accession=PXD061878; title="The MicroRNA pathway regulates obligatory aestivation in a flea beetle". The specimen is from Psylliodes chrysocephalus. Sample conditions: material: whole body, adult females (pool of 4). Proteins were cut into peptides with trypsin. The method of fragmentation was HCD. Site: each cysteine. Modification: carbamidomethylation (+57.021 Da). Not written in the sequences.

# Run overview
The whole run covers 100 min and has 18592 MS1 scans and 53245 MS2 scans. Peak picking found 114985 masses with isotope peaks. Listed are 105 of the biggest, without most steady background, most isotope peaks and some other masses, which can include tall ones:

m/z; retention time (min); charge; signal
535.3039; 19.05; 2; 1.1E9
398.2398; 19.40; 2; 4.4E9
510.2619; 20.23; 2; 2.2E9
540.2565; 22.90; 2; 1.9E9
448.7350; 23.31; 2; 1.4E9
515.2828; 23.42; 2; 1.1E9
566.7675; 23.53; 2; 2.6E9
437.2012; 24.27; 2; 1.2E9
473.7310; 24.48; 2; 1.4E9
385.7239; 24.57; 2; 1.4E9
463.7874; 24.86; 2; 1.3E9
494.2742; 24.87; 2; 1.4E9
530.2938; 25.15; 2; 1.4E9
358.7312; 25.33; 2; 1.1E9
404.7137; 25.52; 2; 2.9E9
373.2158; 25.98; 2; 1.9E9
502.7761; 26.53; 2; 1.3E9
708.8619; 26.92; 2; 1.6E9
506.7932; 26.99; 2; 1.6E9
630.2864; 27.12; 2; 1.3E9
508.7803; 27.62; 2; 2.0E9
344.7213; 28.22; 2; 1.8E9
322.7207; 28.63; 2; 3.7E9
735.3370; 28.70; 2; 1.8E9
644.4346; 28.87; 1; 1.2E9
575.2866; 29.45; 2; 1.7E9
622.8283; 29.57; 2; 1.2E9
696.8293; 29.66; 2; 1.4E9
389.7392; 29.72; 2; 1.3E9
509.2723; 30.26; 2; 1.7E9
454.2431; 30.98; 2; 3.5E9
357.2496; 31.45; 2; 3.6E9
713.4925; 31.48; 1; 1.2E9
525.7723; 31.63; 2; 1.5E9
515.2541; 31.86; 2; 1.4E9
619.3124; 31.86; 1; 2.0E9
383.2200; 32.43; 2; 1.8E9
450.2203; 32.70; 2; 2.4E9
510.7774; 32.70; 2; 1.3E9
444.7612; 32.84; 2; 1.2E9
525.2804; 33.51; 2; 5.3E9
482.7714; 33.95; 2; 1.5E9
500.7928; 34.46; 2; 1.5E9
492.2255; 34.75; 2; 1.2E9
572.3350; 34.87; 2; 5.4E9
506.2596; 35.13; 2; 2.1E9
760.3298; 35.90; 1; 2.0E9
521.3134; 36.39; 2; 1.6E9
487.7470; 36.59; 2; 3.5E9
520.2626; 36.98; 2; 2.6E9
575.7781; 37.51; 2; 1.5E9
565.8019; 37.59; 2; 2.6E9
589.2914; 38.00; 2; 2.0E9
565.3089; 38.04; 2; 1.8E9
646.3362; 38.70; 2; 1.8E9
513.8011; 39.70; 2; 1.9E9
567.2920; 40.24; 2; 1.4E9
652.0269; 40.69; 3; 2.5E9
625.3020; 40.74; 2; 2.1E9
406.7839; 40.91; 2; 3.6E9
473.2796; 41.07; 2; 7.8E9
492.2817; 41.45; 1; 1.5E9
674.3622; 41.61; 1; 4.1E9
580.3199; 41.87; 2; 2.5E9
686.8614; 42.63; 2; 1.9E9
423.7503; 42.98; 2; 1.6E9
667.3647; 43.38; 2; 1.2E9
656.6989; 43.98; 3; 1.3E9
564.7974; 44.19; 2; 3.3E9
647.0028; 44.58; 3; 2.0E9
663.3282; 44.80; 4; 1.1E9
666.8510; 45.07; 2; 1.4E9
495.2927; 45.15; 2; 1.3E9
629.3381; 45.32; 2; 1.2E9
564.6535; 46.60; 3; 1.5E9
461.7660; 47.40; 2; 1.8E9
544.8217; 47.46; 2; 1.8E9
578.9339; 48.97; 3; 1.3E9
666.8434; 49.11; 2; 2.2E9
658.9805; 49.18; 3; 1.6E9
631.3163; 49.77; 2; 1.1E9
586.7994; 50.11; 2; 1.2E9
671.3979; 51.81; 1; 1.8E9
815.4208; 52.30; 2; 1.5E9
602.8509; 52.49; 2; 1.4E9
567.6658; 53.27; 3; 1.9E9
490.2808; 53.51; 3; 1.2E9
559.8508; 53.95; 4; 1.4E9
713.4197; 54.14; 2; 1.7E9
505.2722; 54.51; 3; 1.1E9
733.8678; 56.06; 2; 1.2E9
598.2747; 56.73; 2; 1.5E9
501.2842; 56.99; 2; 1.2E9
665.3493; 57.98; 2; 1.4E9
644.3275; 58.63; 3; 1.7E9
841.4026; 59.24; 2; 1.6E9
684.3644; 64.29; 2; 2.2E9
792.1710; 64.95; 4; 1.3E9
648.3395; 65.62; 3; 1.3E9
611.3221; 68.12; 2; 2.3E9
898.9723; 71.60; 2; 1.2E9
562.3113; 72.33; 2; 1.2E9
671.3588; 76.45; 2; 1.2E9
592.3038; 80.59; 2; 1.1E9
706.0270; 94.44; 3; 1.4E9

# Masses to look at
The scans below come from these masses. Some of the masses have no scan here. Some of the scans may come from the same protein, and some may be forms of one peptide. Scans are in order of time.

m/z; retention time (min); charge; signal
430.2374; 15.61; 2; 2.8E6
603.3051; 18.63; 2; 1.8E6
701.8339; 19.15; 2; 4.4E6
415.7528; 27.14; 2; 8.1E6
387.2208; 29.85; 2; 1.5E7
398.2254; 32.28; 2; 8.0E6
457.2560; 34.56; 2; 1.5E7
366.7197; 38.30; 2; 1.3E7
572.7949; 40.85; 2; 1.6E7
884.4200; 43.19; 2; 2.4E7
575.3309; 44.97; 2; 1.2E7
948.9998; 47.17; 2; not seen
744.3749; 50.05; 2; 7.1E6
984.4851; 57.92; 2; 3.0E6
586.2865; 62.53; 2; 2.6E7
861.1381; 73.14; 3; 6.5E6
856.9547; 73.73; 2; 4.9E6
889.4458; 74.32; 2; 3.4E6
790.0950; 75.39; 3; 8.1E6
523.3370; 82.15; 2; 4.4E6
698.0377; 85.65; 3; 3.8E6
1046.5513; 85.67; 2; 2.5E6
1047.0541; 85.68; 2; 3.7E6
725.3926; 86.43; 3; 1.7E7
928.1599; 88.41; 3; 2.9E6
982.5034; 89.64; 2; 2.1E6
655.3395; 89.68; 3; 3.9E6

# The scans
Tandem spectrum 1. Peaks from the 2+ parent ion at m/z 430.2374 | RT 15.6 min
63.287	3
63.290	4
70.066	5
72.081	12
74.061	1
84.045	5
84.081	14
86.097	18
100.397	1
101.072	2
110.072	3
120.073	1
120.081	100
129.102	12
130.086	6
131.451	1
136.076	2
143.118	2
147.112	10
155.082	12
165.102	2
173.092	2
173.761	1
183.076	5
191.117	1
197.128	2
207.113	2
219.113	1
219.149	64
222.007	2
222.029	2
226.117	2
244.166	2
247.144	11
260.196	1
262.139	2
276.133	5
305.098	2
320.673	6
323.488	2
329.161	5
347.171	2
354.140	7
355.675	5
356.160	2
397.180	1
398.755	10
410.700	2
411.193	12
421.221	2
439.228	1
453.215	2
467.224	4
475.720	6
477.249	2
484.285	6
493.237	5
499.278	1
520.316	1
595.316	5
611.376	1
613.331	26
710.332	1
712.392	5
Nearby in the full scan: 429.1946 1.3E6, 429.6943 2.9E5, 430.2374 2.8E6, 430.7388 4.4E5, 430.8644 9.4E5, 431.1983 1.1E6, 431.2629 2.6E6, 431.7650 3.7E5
Identified fragments: 120.081 is immonium F | 219.149 is a2+ | 613.331 is y5+ | 86.097 is immonium L/I | 84.081 is immonium K-NH3 | 72.081 is immonium V | 129.102 is y1-H2O+ | 247.144 is b2+ | 147.112 is y1+ | 354.140 is internal-ESH | 130.086 is y1-NH3+ | 484.285 is y4+ | 712.392 is y6+ | 595.316 is y5-H2O+ | 84.045 is immonium E-H2O | 467.224 is internal-ESHL | 110.072 is immonium H | 260.196 is y2+
Top hit: FVESHLK
Match probability: 95%
Protein: Uncharacterized protein (PSYICH_LOCUS9051, A0A9P0GAM3)

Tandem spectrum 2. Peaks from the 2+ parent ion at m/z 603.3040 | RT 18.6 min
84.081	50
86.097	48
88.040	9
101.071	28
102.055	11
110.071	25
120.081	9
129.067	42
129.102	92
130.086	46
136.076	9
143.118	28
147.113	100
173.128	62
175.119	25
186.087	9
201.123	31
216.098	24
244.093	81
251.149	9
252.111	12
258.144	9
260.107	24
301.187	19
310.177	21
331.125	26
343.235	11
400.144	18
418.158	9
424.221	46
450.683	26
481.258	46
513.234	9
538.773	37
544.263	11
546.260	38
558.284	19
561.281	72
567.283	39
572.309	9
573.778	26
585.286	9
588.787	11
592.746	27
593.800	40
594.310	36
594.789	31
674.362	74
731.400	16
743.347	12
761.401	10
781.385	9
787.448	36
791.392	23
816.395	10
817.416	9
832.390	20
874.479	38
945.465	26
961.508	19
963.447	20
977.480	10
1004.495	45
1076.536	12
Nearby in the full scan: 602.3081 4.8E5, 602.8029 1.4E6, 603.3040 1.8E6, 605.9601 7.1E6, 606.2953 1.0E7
Identified fragments: 147.113 is y1+ | 129.102 is y1-H2O+ | 244.093 is b3+ | 674.362 is y5+ | 561.281 is y4+ | 173.128 is internal-SI-CO | 84.081 is immonium K-NH3 | 86.097 is immonium L/I | 130.086 is y1-NH3+ | 424.221 is y3+ | 481.258 is y8++ | 129.067 is b2+ | 593.800 is p-H2O++ | 567.283 is y10++ | 874.479 is y7+ | 538.773 is y9++ | 787.448 is y6+ | 201.123 is internal-SI | 101.071 is a2+ | 331.125 is b4+ | 110.071 is immonium H | 216.098 is a3+ | 310.177 is y2+ | 558.284 is y10-H2O++ | 961.508 is y8+ | 400.144 is b5-H2O+ | 1076.536 is y9+ | 252.111 is internal-HN | 418.158 is b5+ | 88.040 is immonium D | 251.149 is internal-LH | 136.076 is immonium Y | 513.234 is b6-H2O+ | 781.385 is b8+
Top hit: AGDSSILHNYK with an M+1 precursor
Match probability: 99%
Protein: Uncharacterized protein (PSYICH_LOCUS9629, A0A9P0CRR5)

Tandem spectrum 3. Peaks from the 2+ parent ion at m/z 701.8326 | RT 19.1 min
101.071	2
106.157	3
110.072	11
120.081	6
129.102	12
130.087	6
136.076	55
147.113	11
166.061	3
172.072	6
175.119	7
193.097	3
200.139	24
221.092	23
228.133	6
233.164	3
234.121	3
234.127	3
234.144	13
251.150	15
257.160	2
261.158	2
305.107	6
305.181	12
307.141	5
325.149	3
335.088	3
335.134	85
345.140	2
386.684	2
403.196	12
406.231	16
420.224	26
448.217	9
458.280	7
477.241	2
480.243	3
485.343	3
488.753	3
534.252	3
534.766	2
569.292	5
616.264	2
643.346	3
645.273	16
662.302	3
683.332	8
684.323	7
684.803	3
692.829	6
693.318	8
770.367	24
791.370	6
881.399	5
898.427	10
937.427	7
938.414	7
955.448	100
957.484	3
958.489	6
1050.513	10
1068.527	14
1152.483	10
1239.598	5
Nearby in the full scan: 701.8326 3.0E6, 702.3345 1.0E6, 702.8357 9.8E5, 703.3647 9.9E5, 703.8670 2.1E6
Identified fragments: 955.448 is y9+ | 335.134 is b3+ | 136.076 is immonium Y | 420.224 is a4+ | 770.367 is y7+ | 200.139 is internal-NI-CO | 221.092 is b2+ | 406.231 is y4+ | 1068.527 is y10+ | 234.144 is y2+ | 305.181 is y3+ | 129.102 is y1-H2O+ | 147.113 is y1+ | 1050.513 is y10-H2O+ | 898.427 is y8+ | 1152.483 is b11-NH3+ | 448.217 is b4+ | 683.332 is y6+ | 693.318 is p-NH3++ | 938.414 is y9-NH3+ | 937.427 is y9-H2O+ | 228.133 is internal-NI | 172.072 is internal-GN | 130.087 is y1-NH3+ | 692.829 is p-H2O++ | 881.399 is y8-NH3+ | 569.292 is y5+ | 1239.598 is y12+ | 307.141 is a3+ | 193.097 is a2+ | 534.766 is y10++ | 616.264 is b6-NH3+ | 101.071 is immonium Q
Top hit: YGNIGQSNYTASK
Match probability: 99%
Protein: (3R)-3-hydroxyacyl-CoA dehydrogenase (PSYICH_LOCUS10831, A0A9P0D606)

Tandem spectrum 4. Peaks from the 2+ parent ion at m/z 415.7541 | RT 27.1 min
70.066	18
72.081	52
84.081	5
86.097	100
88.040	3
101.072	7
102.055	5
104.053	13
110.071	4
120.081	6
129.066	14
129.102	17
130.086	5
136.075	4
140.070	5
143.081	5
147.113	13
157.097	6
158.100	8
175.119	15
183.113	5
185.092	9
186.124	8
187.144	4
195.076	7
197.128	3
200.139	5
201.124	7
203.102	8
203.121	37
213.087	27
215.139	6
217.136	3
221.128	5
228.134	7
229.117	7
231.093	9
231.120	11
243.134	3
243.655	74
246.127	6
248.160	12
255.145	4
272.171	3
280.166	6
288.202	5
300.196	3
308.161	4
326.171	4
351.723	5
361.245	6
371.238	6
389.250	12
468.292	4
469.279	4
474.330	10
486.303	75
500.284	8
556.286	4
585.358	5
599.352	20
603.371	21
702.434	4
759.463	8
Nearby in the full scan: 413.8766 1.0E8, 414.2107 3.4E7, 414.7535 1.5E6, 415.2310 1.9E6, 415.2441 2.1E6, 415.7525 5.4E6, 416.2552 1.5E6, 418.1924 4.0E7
Identified fragments: 86.097 is immonium L/I | 72.081 is immonium V | 603.371 is y5+ | 129.102 is y1-H2O+ | 129.066 is b2+ | 147.113 is y1+ | 248.160 is y2+ | 474.330 is y4+ | 759.463 is y7+ | 101.072 is a2+ | 228.134 is b3+ | 361.245 is y3+ | 200.139 is a3+ | 351.723 is y6++ | 102.055 is immonium E | 130.086 is y1-NH3+ | 585.358 is y5-H2O+ | 84.081 is immonium K-NH3 | 702.434 is y6+
Top hit: AGVELLTK
Match probability: 99%
Protein: (3R)-3-hydroxyacyl-CoA dehydrogenase (PSYICH_LOCUS10831, A0A9P0D606)

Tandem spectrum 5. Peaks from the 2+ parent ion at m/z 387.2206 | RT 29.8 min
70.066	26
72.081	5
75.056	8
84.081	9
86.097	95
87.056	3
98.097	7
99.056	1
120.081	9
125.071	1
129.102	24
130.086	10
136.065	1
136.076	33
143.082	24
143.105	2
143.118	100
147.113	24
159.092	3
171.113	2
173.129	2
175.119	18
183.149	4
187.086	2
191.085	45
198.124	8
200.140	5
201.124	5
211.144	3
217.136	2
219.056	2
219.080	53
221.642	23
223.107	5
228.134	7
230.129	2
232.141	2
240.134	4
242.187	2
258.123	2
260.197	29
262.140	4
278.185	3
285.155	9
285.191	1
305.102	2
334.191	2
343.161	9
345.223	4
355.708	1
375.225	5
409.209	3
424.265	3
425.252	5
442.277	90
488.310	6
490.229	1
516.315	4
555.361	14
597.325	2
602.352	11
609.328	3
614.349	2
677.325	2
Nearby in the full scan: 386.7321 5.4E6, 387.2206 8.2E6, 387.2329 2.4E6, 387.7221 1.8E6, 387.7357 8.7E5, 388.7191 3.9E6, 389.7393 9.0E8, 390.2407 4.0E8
Identified fragments: 143.118 is internal-LG-CO | 86.097 is immonium L/I | 442.277 is y4+ | 219.080 is b2+ | 191.085 is a2+ | 70.066 is immonium P | 221.642 is y4++ | 175.119 is y1+ | 555.361 is y5+ | 425.252 is y4-NH3+ | 183.149 is internal-IP-CO | 345.223 is y3+ | 278.185 is y5++ | 211.144 is internal-IP | 424.265 is y4-H2O+ | 171.113 is internal-LG | 232.141 is y2+
Top hit: SMIPLGR
Match probability: 95%
Protein: (3R)-3-hydroxyacyl-CoA dehydrogenase (PSYICH_LOCUS10831, A0A9P0D606)

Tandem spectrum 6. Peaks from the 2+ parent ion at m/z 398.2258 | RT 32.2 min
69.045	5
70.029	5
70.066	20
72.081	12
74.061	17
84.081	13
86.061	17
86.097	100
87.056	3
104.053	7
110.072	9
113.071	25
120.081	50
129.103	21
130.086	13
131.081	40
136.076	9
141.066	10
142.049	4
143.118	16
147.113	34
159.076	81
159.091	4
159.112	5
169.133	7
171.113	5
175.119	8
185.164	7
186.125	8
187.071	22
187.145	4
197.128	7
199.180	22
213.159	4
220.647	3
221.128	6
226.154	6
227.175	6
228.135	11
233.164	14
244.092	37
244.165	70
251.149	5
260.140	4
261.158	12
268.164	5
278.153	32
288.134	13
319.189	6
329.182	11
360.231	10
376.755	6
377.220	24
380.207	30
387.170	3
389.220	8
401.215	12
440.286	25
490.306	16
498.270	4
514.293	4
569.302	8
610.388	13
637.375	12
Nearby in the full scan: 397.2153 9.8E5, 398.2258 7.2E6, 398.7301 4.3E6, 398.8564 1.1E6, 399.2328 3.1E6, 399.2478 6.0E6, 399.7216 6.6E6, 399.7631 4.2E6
Identified fragments: 86.097 is immonium L/I | 159.076 is b2+ | 120.081 is immonium F | 131.081 is a2+ | 147.113 is y1+ | 278.153 is y2+ | 377.220 is y3+ | 129.103 is y1-H2O+ | 74.061 is immonium T | 490.306 is y4+ | 233.164 is internal-FL-CO | 130.086 is y1-NH3+ | 84.081 is immonium K-NH3 | 288.134 is b3-H2O+ | 72.081 is immonium V | 261.158 is internal-FL | 401.215 is b4-H2O+ | 637.375 is y5+ | 141.066 is b2-H2O+ | 360.231 is internal-FLV | 389.220 is p-H2O++ | 104.053 is immonium M | 185.164 is internal-LV-CO | 319.189 is y5++ | 213.159 is internal-LV
Top hit: GTFLVMK
Match probability: 99%
Protein: (3R)-3-hydroxyacyl-CoA dehydrogenase (PSYICH_LOCUS10831, A0A9P0D606)

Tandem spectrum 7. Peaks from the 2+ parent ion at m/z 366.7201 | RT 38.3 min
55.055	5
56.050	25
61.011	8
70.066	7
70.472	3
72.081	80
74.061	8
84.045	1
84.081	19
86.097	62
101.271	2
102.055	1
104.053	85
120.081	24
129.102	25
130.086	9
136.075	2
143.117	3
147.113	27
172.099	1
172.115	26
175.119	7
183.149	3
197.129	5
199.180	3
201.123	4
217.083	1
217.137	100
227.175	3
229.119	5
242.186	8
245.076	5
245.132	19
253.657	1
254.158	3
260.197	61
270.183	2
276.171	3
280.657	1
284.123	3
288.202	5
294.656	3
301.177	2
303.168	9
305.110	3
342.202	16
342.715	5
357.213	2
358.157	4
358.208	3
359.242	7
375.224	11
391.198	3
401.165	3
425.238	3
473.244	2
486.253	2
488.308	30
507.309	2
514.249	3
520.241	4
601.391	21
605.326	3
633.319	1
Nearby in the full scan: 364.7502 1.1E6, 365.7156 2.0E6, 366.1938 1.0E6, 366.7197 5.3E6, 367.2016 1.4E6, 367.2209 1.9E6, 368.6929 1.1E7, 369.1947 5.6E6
Identified fragments: none made
Top hit: not identified

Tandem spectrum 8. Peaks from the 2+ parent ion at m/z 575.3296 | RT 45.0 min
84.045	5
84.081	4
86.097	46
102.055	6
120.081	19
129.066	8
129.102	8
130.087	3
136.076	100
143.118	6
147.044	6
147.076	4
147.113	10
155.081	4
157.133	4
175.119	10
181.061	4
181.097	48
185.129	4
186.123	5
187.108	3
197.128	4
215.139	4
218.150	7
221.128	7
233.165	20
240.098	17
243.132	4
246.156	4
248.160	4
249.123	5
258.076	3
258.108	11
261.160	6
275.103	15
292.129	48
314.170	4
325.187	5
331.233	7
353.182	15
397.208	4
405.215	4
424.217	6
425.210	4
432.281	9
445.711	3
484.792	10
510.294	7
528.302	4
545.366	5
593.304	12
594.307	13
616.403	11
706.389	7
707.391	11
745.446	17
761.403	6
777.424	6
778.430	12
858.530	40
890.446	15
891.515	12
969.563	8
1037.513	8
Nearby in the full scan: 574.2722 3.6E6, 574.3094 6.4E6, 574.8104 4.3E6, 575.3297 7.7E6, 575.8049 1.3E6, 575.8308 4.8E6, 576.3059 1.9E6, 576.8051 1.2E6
Identified fragments: 136.076 is immonium Y | 292.129 is b2+ | 86.097 is immonium L/I | 858.530 is y8+ | 745.446 is y7+ | 275.103 is b2-NH3+ | 616.403 is y6+ | 484.792 is y9-H2O++ | 147.113 is y1+ | 432.281 is y4+ | 129.102 is y1-H2O+ | 969.563 is y9-NH3+ | 331.233 is y3+ | 218.150 is y2+ | 102.055 is immonium E | 84.045 is immonium E-H2O | 545.366 is y5+ | 314.170 is internal-LEA | 215.139 is internal-LT | 197.128 is internal-LT-H2O | 185.129 is internal-AL | 405.215 is b3+ | 243.132 is internal-LE | 84.081 is immonium K-NH3 | 157.133 is internal-AL-CO | 130.087 is y1-NH3+
Top hit: YQLEALTLAK
Match probability: 99%
Protein: Uncharacterized protein (PSYICH_LOCUS9051, A0A9P0GAM3)

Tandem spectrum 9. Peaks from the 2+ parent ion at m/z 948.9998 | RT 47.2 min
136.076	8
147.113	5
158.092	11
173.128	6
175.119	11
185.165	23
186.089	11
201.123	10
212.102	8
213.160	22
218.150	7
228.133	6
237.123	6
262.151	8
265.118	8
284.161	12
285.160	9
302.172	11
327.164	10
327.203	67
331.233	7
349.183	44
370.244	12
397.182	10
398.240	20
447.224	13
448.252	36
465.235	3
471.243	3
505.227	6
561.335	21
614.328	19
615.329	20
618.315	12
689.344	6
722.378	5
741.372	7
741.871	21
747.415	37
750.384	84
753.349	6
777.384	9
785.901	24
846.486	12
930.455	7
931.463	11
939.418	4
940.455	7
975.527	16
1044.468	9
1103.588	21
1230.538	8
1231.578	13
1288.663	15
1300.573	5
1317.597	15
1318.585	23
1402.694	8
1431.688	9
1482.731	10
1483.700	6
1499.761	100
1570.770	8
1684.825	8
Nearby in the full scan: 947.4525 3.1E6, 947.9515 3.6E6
Identified fragments: 1499.761 is y13+ | 750.384 is y13++ | 327.203 is b3+ | 349.183 is y3+ | 747.415 is y6+ | 448.252 is y4+ | 785.901 is y14++ | 185.165 is a2+ | 213.160 is b2+ | 741.871 is y13-NH3++ | 561.335 is y5+ | 1103.588 is y9+ | 398.240 is b4+ | 975.527 is y8+ | 1288.663 is y11+ | 846.486 is y7+ | 370.244 is a4+ | 175.119 is y1+ | 158.092 is y1-NH3+ | 186.089 is internal-NA | 1482.731 is y13-NH3+ | 397.182 is internal-NAPN | 777.384 is b8-NH3+ | 212.102 is internal-PN | 262.151 is y2+ | 741.372 is y13-H2O++ | 228.133 is internal-IN
Top hit: VINAPNGQQEVWIVSSR
Match probability: 99%
Protein: Uncharacterized protein (PSYICH_LOCUS9629, A0A9P0CRR5)

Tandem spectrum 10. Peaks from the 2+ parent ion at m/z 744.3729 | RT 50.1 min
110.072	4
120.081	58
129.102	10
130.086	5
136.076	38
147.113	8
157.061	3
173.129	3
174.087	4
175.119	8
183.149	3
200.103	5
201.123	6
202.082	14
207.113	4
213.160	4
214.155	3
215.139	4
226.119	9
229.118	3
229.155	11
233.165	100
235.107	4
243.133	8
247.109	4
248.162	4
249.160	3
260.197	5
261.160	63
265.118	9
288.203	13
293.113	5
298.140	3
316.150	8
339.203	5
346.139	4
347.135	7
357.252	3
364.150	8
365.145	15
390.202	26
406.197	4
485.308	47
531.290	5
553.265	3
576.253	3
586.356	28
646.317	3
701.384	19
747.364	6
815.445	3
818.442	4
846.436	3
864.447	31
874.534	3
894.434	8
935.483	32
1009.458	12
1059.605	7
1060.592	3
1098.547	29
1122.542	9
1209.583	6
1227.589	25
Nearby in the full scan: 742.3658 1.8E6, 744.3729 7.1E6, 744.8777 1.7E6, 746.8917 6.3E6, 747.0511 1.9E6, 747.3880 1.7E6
Identified fragments: 233.165 is a2+ | 261.160 is b2+ | 120.081 is immonium F | 485.308 is y4+ | 136.076 is immonium Y | 935.483 is y8+ | 864.447 is y7+ | 1098.547 is y9+ | 586.356 is y5+ | 390.202 is b3+ | 1227.589 is y10+ | 701.384 is y6+ | 129.102 is y1-H2O+ | 265.118 is internal-EY-CO | 226.119 is internal-PQ | 243.133 is internal-LE | 147.113 is y1+ | 364.150 is internal-EYA | 1209.583 is y10-H2O+ | 293.113 is internal-EY | 339.203 is internal-PQL | 130.086 is y1-NH3+ | 260.197 is y2+ | 346.139 is internal-EYA-H2O | 235.107 is internal-YA | 406.197 is internal-LEY | 215.139 is internal-LE-CO | 207.113 is internal-YA-CO | 553.265 is b4+ | 846.436 is y7-H2O+
Top hit: FLEYAYDTPQLK
Match probability: 99%
Protein: Uncharacterized protein (PSYICH_LOCUS9629, A0A9P0CRR5)

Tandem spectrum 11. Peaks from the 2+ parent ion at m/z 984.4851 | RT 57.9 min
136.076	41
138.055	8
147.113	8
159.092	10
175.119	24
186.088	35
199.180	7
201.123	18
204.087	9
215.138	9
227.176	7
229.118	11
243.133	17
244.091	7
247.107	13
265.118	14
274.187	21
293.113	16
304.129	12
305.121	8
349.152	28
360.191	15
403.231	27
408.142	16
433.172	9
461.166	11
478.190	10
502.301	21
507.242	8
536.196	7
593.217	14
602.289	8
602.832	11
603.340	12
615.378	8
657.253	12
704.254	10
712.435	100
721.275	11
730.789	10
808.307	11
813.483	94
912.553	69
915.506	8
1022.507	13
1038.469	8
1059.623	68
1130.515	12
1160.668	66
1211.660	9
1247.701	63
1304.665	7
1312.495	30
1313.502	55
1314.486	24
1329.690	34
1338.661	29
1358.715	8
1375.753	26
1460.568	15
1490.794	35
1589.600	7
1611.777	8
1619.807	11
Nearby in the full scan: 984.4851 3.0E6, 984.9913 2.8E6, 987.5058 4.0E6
Identified fragments: 712.435 is y6+ | 813.483 is y7+ | 912.553 is y8+ | 1059.623 is y9+ | 1160.668 is y10+ | 1247.701 is y11+ | 136.076 is immonium Y | 1490.794 is y13+ | 186.088 is b2+ | 349.152 is b3+ | 403.231 is y3+ | 1375.753 is y12+ | 175.119 is y1+ | 502.301 is y4+ | 274.187 is y2+ | 201.123 is internal-VT | 408.142 is internal-YED | 293.113 is internal-YE | 265.118 is internal-YE-CO | 593.217 is b5+ | 1619.807 is y14+ | 721.275 is b6+ | 461.166 is b4-NH3+ | 808.307 is b7+ | 229.118 is internal-VE | 704.254 is b6-NH3+ | 478.190 is b4+ | 1358.715 is y12-NH3+ | 615.378 is y5+ | 536.196 is internal-YEDQ | 244.091 is internal-DQ
Top hit: ANYEDQSTFVTPIVEVR
Match probability: 99%
Protein: Uncharacterized protein (PSYICH_LOCUS9629, A0A9P0CRR5)

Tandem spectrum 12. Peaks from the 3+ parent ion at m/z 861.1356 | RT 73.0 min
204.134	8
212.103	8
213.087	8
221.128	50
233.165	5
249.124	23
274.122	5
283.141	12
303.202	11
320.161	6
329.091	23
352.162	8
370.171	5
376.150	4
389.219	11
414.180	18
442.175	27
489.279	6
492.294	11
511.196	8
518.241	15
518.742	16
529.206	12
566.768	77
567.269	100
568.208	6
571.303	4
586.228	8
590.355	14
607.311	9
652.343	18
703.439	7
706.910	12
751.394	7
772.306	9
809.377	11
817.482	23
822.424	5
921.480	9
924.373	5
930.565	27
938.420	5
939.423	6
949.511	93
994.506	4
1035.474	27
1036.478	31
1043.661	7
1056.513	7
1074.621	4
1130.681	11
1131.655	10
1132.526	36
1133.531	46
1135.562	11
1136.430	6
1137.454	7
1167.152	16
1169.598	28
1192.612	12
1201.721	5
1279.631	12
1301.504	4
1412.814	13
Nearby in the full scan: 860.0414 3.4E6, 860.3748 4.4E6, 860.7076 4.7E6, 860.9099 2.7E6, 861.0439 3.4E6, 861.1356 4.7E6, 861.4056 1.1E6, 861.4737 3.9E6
Identified fragments: 221.128 is a2+ | 1169.598 is b11+ | 930.565 is y9+ | 249.124 is b2+ | 817.482 is y8+ | 1167.152 is y23++ | 590.355 is y6+ | 1412.814 is y14+ | 706.910 is y14++ | 283.141 is internal-PNA | 303.202 is y3+ | 1130.681 is y11+ | 204.134 is y2+ | 703.439 is y7+ | 1043.661 is y10+ | 1056.513 is b10+ | 320.161 is b3+ | 370.171 is internal-PNAS | 1201.721 is y12+ | 1074.621 is y21++
Top hit: TFANSIVEHGLPNASIINISSIVGK
Match probability: 99%
Protein: (3R)-3-hydroxyacyl-CoA dehydrogenase (PSYICH_LOCUS10831, A0A9P0D606)

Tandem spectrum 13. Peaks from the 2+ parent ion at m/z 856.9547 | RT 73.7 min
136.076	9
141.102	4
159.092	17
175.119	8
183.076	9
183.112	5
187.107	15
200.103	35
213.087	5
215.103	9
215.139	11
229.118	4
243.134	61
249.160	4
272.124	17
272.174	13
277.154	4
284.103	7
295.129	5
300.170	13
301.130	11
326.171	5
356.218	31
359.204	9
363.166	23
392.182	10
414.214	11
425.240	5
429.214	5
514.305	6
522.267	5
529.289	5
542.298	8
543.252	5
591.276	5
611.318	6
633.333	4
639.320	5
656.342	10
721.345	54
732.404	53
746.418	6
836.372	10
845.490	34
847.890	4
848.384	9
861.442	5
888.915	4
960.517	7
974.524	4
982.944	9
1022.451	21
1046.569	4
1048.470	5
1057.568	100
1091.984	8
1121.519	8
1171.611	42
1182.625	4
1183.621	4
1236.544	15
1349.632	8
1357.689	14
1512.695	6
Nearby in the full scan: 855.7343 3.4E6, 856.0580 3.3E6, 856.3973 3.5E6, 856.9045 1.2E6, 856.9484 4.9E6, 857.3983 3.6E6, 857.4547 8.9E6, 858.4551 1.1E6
Identified fragments: 1057.568 is y9+ | 243.134 is b2+ | 732.404 is y6+ | 1171.611 is y10+ | 845.490 is y7+ | 356.218 is b3+ | 159.092 is immonium W | 1357.689 is y11+ | 300.170 is internal-LW | 272.174 is y2+ | 301.130 is internal-WN | 414.214 is internal-LWN | 215.139 is a2+ | 656.342 is b5+ | 136.076 is immonium Y | 359.204 is y3+ | 542.298 is b4+ | 175.119 is y1+ | 960.517 is y8+ | 514.305 is a4+ | 326.171 is internal-PDI | 429.214 is internal-ELW | 639.320 is b5-NH3+ | 529.289 is y9++ | 213.087 is internal-PD | 522.267 is y4+ | 249.160 is internal-IY-CO | 277.154 is internal-IY | 229.118 is internal-DI
Top hit: IELWNPDIPIYSPR
Match probability: 99%
Protein: Uncharacterized protein (PSYICH_LOCUS9051, A0A9P0GAM3)

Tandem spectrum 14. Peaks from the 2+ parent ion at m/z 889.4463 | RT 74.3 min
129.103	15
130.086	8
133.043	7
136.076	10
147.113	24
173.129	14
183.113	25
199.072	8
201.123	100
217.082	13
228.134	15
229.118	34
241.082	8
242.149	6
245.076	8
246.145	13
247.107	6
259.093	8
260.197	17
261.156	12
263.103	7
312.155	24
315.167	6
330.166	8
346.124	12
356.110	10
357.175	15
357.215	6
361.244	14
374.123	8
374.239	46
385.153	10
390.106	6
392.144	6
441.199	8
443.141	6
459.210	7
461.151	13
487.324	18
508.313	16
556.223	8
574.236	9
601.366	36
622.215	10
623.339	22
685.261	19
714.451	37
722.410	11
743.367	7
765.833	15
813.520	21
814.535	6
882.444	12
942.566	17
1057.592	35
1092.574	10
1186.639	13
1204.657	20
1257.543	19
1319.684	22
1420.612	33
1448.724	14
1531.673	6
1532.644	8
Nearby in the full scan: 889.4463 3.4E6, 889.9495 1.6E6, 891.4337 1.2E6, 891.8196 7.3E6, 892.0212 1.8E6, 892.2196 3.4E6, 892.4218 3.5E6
Identified fragments: 201.123 is b2+ | 374.239 is y3+ | 714.451 is y6+ | 601.366 is y5+ | 1057.592 is y9+ | 229.118 is internal-EV | 183.113 is b2-H2O+ | 312.155 is b3-H2O+ | 147.113 is y1+ | 1319.684 is y11+ | 813.520 is y7+ | 1204.657 is y10+ | 487.324 is y4+ | 260.197 is y2+ | 942.566 is y8+ | 129.103 is y1-H2O+ | 228.134 is internal-LN | 1448.724 is y12+ | 173.129 is a2+ | 461.151 is internal-SEED | 217.082 is internal-SE | 1186.639 is y10-H2O+ | 346.124 is internal-SEE | 574.236 is b5+ | 130.086 is y1-NH3+ | 441.199 is b4-H2O+ | 199.072 is internal-SE-H2O | 556.223 is b5-H2O+ | 259.093 is internal-EE | 245.076 is internal-ED | 330.166 is b3+ | 241.082 is internal-EE-H2O | 459.210 is b4+ | 263.103 is internal-DF | 357.215 is y3-NH3+ | 392.144 is internal-EDF
Top hit: LSEEDFDEVLNINLK
Match probability: 99%
Protein: (3R)-3-hydroxyacyl-CoA dehydrogenase (PSYICH_LOCUS10831, A0A9P0D606)

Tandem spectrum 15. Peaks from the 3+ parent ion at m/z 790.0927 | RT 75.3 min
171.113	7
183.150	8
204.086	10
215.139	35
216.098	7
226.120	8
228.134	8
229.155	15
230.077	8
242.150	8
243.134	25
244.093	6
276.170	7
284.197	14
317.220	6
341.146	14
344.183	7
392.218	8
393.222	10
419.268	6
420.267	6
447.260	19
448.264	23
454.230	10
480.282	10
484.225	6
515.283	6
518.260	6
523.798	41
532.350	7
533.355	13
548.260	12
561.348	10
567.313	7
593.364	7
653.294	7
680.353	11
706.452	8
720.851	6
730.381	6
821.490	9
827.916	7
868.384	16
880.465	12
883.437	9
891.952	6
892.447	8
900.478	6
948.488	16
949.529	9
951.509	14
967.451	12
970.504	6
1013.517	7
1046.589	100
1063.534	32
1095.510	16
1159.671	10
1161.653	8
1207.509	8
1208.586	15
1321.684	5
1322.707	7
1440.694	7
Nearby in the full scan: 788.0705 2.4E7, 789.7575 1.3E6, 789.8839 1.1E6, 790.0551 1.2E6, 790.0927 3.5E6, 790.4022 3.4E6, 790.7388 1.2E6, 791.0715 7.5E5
Identified fragments: 1046.589 is y9+ | 523.798 is y9++ | 447.260 is internal-ILYG | 1095.510 is b9+ | 868.384 is b7+ | 1208.586 is b10+ | 341.146 is internal-PQD | 548.260 is b9++ | 967.451 is b8+ | 1159.671 is y10+ | 454.230 is internal-LPQD | 480.282 is y4+ | 821.490 is y7+ | 949.529 is y8+ | 706.452 is y6+ | 653.294 is b5+ | 593.364 is y5+ | 567.313 is internal-PQDIL | 276.170 is b2+ | 730.381 is internal-PQDILY | 317.220 is y3+ | 484.225 is b8++ | 515.283 is y9-NH3++ | 1321.684 is b11+
Top hit: FKDFDSQVQLLPQDILYGIK with an M+1 precursor
Match probability: 99%
Protein: Uncharacterized protein (PSYICH_LOCUS9051, A0A9P0GAM3)

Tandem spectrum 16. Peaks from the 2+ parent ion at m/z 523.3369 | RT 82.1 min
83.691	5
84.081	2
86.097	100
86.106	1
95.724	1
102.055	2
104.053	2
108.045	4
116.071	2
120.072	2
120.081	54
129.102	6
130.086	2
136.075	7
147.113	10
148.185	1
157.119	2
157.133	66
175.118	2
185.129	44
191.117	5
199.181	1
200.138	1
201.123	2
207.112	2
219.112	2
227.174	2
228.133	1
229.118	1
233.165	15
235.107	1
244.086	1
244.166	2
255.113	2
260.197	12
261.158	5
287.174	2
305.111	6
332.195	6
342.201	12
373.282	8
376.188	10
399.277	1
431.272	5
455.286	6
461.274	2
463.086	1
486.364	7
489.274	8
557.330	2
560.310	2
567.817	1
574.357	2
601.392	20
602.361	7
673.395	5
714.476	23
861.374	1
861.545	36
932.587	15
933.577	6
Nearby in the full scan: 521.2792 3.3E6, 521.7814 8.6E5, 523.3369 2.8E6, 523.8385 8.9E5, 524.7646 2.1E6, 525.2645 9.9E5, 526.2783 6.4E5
Identified fragments: 86.097 is immonium L/I | 157.133 is a2+ | 120.081 is immonium F | 185.129 is b2+ | 861.545 is y7+ | 714.476 is y6+ | 601.392 is y5+ | 932.587 is y8+ | 233.165 is internal-FL-CO | 342.201 is internal-LDL | 260.197 is y2+ | 147.113 is y1+ | 376.188 is internal-FLD | 489.274 is internal-FLDL | 373.282 is y3+ | 486.364 is y4+ | 332.195 is b3+ | 129.102 is y1-H2O+ | 455.286 is internal-LDLL | 673.395 is b6+ | 431.272 is y7++ | 261.158 is internal-FL | 191.117 is internal-AF-CO | 84.081 is immonium K-NH3 | 560.310 is b5+ | 227.174 is internal-LL | 130.086 is y1-NH3+ | 201.123 is internal-LD-CO | 219.112 is internal-AF | 199.181 is internal-LL-CO | 229.118 is internal-LD
Top hit: LAFLDLLLK
Match probability: 99%
Protein: Cytochrome P450 (PSYICH_LOCUS8389, A0A9P0GD14)

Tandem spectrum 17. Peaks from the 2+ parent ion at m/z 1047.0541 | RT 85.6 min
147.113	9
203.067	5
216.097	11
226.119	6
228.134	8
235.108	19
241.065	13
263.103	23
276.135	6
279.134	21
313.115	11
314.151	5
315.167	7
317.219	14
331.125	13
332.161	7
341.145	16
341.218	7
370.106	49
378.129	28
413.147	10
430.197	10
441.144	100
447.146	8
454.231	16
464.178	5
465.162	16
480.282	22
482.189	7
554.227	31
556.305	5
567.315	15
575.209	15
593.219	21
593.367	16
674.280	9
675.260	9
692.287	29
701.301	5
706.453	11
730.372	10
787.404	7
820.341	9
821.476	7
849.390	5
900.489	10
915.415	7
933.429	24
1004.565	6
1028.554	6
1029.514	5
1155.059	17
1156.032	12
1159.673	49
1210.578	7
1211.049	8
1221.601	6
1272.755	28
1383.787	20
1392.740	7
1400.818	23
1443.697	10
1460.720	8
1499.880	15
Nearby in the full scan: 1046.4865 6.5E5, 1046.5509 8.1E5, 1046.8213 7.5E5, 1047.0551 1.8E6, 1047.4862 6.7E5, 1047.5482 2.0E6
Identified fragments: 1159.673 is y10+ | 692.287 is b6+ | 378.129 is b3+ | 1272.755 is y11+ | 933.429 is b8+ | 1400.818 is y12+ | 263.103 is b2+ | 480.282 is y4+ | 593.219 is b5+ | 1383.787 is y12-NH3+ | 235.108 is a2+ | 465.162 is b4+ | 341.145 is internal-PQD | 454.231 is internal-LPQD | 593.367 is y5+ | 575.209 is b5-H2O+ | 1499.880 is y13+ | 567.315 is internal-PQDIL | 317.219 is y3+ | 331.125 is internal-DSQ | 313.115 is internal-DSQ-H2O | 706.453 is y6+ | 216.097 is internal-SQ | 730.372 is internal-PQDILY | 820.341 is b7+ | 675.260 is b6-NH3+ | 147.113 is y1+ | 674.280 is b6-H2O+ | 447.146 is b4-H2O+ | 228.134 is internal-QV | 915.415 is b8-H2O+ | 341.218 is internal-VQL | 315.167 is internal-SQV | 821.476 is y7+ | 226.119 is internal-PQ | 203.067 is internal-DS
Top hit: DFDSQVQLLPQDILYGIK with an M+1 precursor
Match probability: 99%
Protein: Uncharacterized protein (PSYICH_LOCUS9051, A0A9P0GAM3)

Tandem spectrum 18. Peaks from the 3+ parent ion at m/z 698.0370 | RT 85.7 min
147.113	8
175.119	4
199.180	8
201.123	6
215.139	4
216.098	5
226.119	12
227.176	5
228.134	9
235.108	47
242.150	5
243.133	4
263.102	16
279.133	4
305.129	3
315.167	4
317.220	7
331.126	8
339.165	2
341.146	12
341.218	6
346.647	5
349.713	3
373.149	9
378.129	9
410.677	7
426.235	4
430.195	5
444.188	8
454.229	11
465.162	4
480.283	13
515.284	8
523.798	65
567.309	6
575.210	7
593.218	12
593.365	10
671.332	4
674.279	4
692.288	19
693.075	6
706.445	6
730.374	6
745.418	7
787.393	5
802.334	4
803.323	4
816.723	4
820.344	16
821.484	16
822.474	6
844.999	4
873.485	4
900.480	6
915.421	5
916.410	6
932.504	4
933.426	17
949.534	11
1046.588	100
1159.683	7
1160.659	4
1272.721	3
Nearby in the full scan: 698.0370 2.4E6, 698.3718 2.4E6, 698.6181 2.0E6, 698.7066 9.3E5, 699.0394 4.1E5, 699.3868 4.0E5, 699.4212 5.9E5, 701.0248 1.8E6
Identified fragments: 1046.588 is y9+ | 523.798 is y9++ | 235.108 is a2+ | 692.288 is b6+ | 933.426 is b8+ | 263.102 is b2+ | 821.484 is y7+ | 820.344 is b7+ | 480.283 is y4+ | 593.218 is b5+ | 341.146 is internal-PQD | 226.119 is internal-PQ | 454.229 is internal-LPQD | 949.534 is y8+ | 593.365 is y5+ | 228.134 is internal-QV | 378.129 is b3+ | 199.180 is internal-LL-CO | 515.284 is y9-NH3++ | 331.126 is internal-DSQ | 147.113 is y1+ | 317.220 is y3+ | 575.210 is b5-H2O+ | 706.445 is y6+ | 341.218 is internal-VQL | 916.410 is b8-NH3+ | 730.374 is internal-PQDILY | 567.309 is internal-PQDIL | 430.195 is internal-DSQV | 216.098 is internal-SQ | 227.176 is internal-LL | 242.150 is internal-QL | 915.421 is b8-H2O+ | 932.504 is y8-NH3+ | 803.323 is b7-NH3+ | 674.279 is b6-H2O+ | 465.162 is b4+ | 315.167 is internal-SQV | 802.334 is b7-H2O+
Top hit: DFDSQVQLLPQDILYGIK
Match probability: 99%
Protein: Uncharacterized protein (PSYICH_LOCUS9051, A0A9P0GAM3)

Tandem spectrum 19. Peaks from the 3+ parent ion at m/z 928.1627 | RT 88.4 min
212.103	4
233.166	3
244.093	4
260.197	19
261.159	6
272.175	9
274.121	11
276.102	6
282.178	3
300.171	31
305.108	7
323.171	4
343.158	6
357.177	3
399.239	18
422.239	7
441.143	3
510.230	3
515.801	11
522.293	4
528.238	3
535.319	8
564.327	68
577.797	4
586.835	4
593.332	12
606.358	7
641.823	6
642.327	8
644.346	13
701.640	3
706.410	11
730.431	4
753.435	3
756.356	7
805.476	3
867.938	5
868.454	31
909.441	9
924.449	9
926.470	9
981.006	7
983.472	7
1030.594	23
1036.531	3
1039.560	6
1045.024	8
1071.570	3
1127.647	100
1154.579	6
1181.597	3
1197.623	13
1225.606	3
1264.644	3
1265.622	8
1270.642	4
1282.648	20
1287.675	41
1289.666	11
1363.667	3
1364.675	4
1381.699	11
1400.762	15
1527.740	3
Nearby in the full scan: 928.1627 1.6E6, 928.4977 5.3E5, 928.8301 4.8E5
Identified fragments: 1127.647 is y10+ | 564.327 is y10++ | 1287.675 is y11+ | 300.171 is b2+ | 1030.594 is y9+ | 1282.648 is b12+ | 260.197 is y2+ | 399.239 is b3+ | 1400.762 is y12+ | 644.346 is y11++ | 1197.623 is a11+ | 593.332 is y5+ | 515.801 is y9++ | 1381.699 is b13+ | 274.121 is internal-IC | 706.410 is y6+ | 272.175 is a2+ | 926.470 is b8+ | 909.441 is b8-NH3+ | 1265.622 is b12-NH3+ | 606.358 is internal-PPQVLA | 422.239 is internal-PPQV | 1154.579 is b10+ | 1039.560 is b9+ | 244.093 is internal-DAG | 1270.642 is y11-NH3+ | 522.293 is y4+ | 323.171 is internal-PPQ | 1364.675 is b13-NH3+ | 1225.606 is b11+ | 805.476 is y7+ | 1264.644 is b12-H2O+ | 357.177 is internal-QLD
Top hit: LWVLDNGQLDAGVICPPQVLAFDLK with an M+1 precursor
Match probability: 99%
Protein: Uncharacterized protein (PSYICH_LOCUS9629, A0A9P0CRR5)

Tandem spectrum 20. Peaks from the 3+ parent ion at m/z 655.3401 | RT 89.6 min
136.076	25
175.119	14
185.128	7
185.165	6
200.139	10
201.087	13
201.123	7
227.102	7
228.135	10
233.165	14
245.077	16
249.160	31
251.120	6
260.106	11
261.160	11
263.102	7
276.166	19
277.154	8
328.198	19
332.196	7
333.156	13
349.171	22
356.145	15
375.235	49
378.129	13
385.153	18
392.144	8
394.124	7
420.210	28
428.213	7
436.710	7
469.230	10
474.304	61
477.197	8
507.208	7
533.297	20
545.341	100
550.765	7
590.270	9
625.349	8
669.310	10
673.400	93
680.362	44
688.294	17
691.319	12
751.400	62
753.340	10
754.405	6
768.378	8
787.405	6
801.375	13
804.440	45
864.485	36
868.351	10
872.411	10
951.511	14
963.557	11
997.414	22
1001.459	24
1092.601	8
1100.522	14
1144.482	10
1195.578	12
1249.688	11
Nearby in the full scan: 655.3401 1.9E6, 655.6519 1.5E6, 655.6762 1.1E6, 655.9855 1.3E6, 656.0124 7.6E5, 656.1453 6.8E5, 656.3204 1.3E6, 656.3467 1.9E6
Identified fragments: 751.400 is y7+ | 680.362 is y6+ | 864.485 is y8+ | 420.210 is y4+ | 1001.459 is b9+ | 349.171 is y3+ | 533.297 is y5+ | 688.294 is b6+ | 356.145 is internal-PEE | 1100.522 is b10+ | 801.375 is b7+ | 333.156 is b3+ | 963.557 is y9+ | 469.230 is internal-PEEI | 669.310 is internal-PEEIAE | 872.411 is b8+ | 1092.601 is y10+ | 332.196 is internal-IAF
Top hit: FGQPEEIAEVIAFLASDK
Match probability: 99%
Protein: (3R)-3-hydroxyacyl-CoA dehydrogenase (PSYICH_LOCUS10831, A0A9P0D606)

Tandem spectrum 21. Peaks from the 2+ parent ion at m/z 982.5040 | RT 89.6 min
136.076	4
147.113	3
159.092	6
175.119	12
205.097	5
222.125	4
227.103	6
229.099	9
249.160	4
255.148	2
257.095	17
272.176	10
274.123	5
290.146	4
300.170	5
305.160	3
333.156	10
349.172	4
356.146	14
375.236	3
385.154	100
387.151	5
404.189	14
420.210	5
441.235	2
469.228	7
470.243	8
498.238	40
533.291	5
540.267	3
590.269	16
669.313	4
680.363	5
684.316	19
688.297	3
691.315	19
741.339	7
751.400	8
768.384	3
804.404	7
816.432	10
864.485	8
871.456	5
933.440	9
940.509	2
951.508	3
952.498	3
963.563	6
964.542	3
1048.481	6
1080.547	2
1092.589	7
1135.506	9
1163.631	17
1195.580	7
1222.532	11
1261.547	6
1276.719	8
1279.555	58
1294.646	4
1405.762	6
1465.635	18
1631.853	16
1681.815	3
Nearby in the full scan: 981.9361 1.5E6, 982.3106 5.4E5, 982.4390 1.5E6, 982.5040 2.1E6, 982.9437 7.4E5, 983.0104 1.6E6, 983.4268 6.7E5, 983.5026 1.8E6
Same neutral mass as scan 20, in a different charge state and at about the same time. Recurring here: scan 20's y3+, y4+, y5+, y6+, y7+, y8+, y9+ and y10+.
Identified fragments: 1163.631 is y11+ | 1631.853 is y15+ | 356.146 is internal-PEE | 816.432 is y15++ | 333.156 is b3+ | 1276.719 is y12+ | 864.485 is y8+ | 751.400 is y7+ | 1092.589 is y10+ | 469.228 is internal-PEEI | 1405.762 is y13+ | 963.563 is y9+ | 420.210 is y4+ | 205.097 is b2+ | 680.363 is y6+ | 533.291 is y5+ | 871.456 is y16-H2O++ | 349.172 is y3+ | 669.313 is internal-PEEIAE | 147.113 is y1+ | 688.297 is b6+ | 305.160 is a3+ | 540.267 is internal-PEEIA
Top hit: FGQPEEIAEVIAFLASDK
Match probability: 99%
Protein: (3R)-3-hydroxyacyl-CoA dehydrogenase (PSYICH_LOCUS10831, A0A9P0D606)

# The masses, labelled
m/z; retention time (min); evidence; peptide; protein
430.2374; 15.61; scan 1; FVESHLK; Uncharacterized protein (A0A9P0GAM3)
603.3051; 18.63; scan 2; AGDSSILHNYK with an M+1 precursor; Uncharacterized protein (A0A9P0CRR5)
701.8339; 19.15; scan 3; YGNIGQSNYTASK; (3R)-3-hydroxyacyl-CoA dehydrogenase (A0A9P0D606)
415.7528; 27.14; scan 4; AGVELLTK; (3R)-3-hydroxyacyl-CoA dehydrogenase (A0A9P0D606)
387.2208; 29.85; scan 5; SMIPLGR; (3R)-3-hydroxyacyl-CoA dehydrogenase (A0A9P0D606)
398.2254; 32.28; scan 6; GTFLVMK; (3R)-3-hydroxyacyl-CoA dehydrogenase (A0A9P0D606)
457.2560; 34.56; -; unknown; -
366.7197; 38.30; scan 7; unknown; -
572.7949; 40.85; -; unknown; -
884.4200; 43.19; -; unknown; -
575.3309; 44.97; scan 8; YQLEALTLAK; Uncharacterized protein (A0A9P0GAM3)
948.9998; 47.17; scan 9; VINAPNGQQEVWIVSSR; Uncharacterized protein (A0A9P0CRR5)
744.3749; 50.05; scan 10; FLEYAYDTPQLK; Uncharacterized protein (A0A9P0CRR5)
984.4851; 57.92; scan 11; ANYEDQSTFVTPIVEVR; Uncharacterized protein (A0A9P0CRR5)
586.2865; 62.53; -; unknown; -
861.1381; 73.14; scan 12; TFANSIVEHGLPNASIINISSIVGK; (3R)-3-hydroxyacyl-CoA dehydrogenase (A0A9P0D606)
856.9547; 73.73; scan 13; IELWNPDIPIYSPR; Uncharacterized protein (A0A9P0GAM3)
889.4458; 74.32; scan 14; LSEEDFDEVLNINLK; (3R)-3-hydroxyacyl-CoA dehydrogenase (A0A9P0D606)
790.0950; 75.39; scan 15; FKDFDSQVQLLPQDILYGIK with an M+1 precursor; Uncharacterized protein (A0A9P0GAM3)
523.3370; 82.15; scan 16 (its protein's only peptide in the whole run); LAFLDLLLK; Cytochrome P450 (A0A9P0GD14) (rests on one peptide)
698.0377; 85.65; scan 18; DFDSQVQLLPQDILYGIK; Uncharacterized protein (A0A9P0GAM3)
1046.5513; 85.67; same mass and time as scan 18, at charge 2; DFDSQVQLLPQDILYGIK; Uncharacterized protein (A0A9P0GAM3)
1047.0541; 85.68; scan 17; DFDSQVQLLPQDILYGIK with an M+1 precursor; Uncharacterized protein (A0A9P0GAM3)
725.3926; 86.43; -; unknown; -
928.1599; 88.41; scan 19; LWVLDNGQLDAGVICPPQVLAFDLK with an M+1 precursor; Uncharacterized protein (A0A9P0CRR5)
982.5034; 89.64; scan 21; FGQPEEIAEVIAFLASDK; (3R)-3-hydroxyacyl-CoA dehydrogenase (A0A9P0D606)
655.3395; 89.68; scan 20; FGQPEEIAEVIAFLASDK; (3R)-3-hydroxyacyl-CoA dehydrogenase (A0A9P0D606)

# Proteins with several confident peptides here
- Scans 1, 8, 13, 15, 17 and 18: 5 peptides of Uncharacterized protein (PSYICH_LOCUS9051, A0A9P0GAM3). These scans cover residues 64-83, 111-120, 324-330 and 529-542 of its 637 residues.
- Scans 2, 9, 10, 11 and 19: 5 peptides of Uncharacterized protein (PSYICH_LOCUS9629, A0A9P0CRR5). These scans cover residues 68-79, 173-197, 210-226, 327-337 and 399-415 of its 475 residues.
- Scans 3, 4, 5, 6, 12, 14, 20 and 21: 7 peptides of (3R)-3-hydroxyacyl-CoA dehydrogenase (PSYICH_LOCUS10831, A0A9P0D606). These scans cover residues 103-170 and 209-233 of its 247 residues.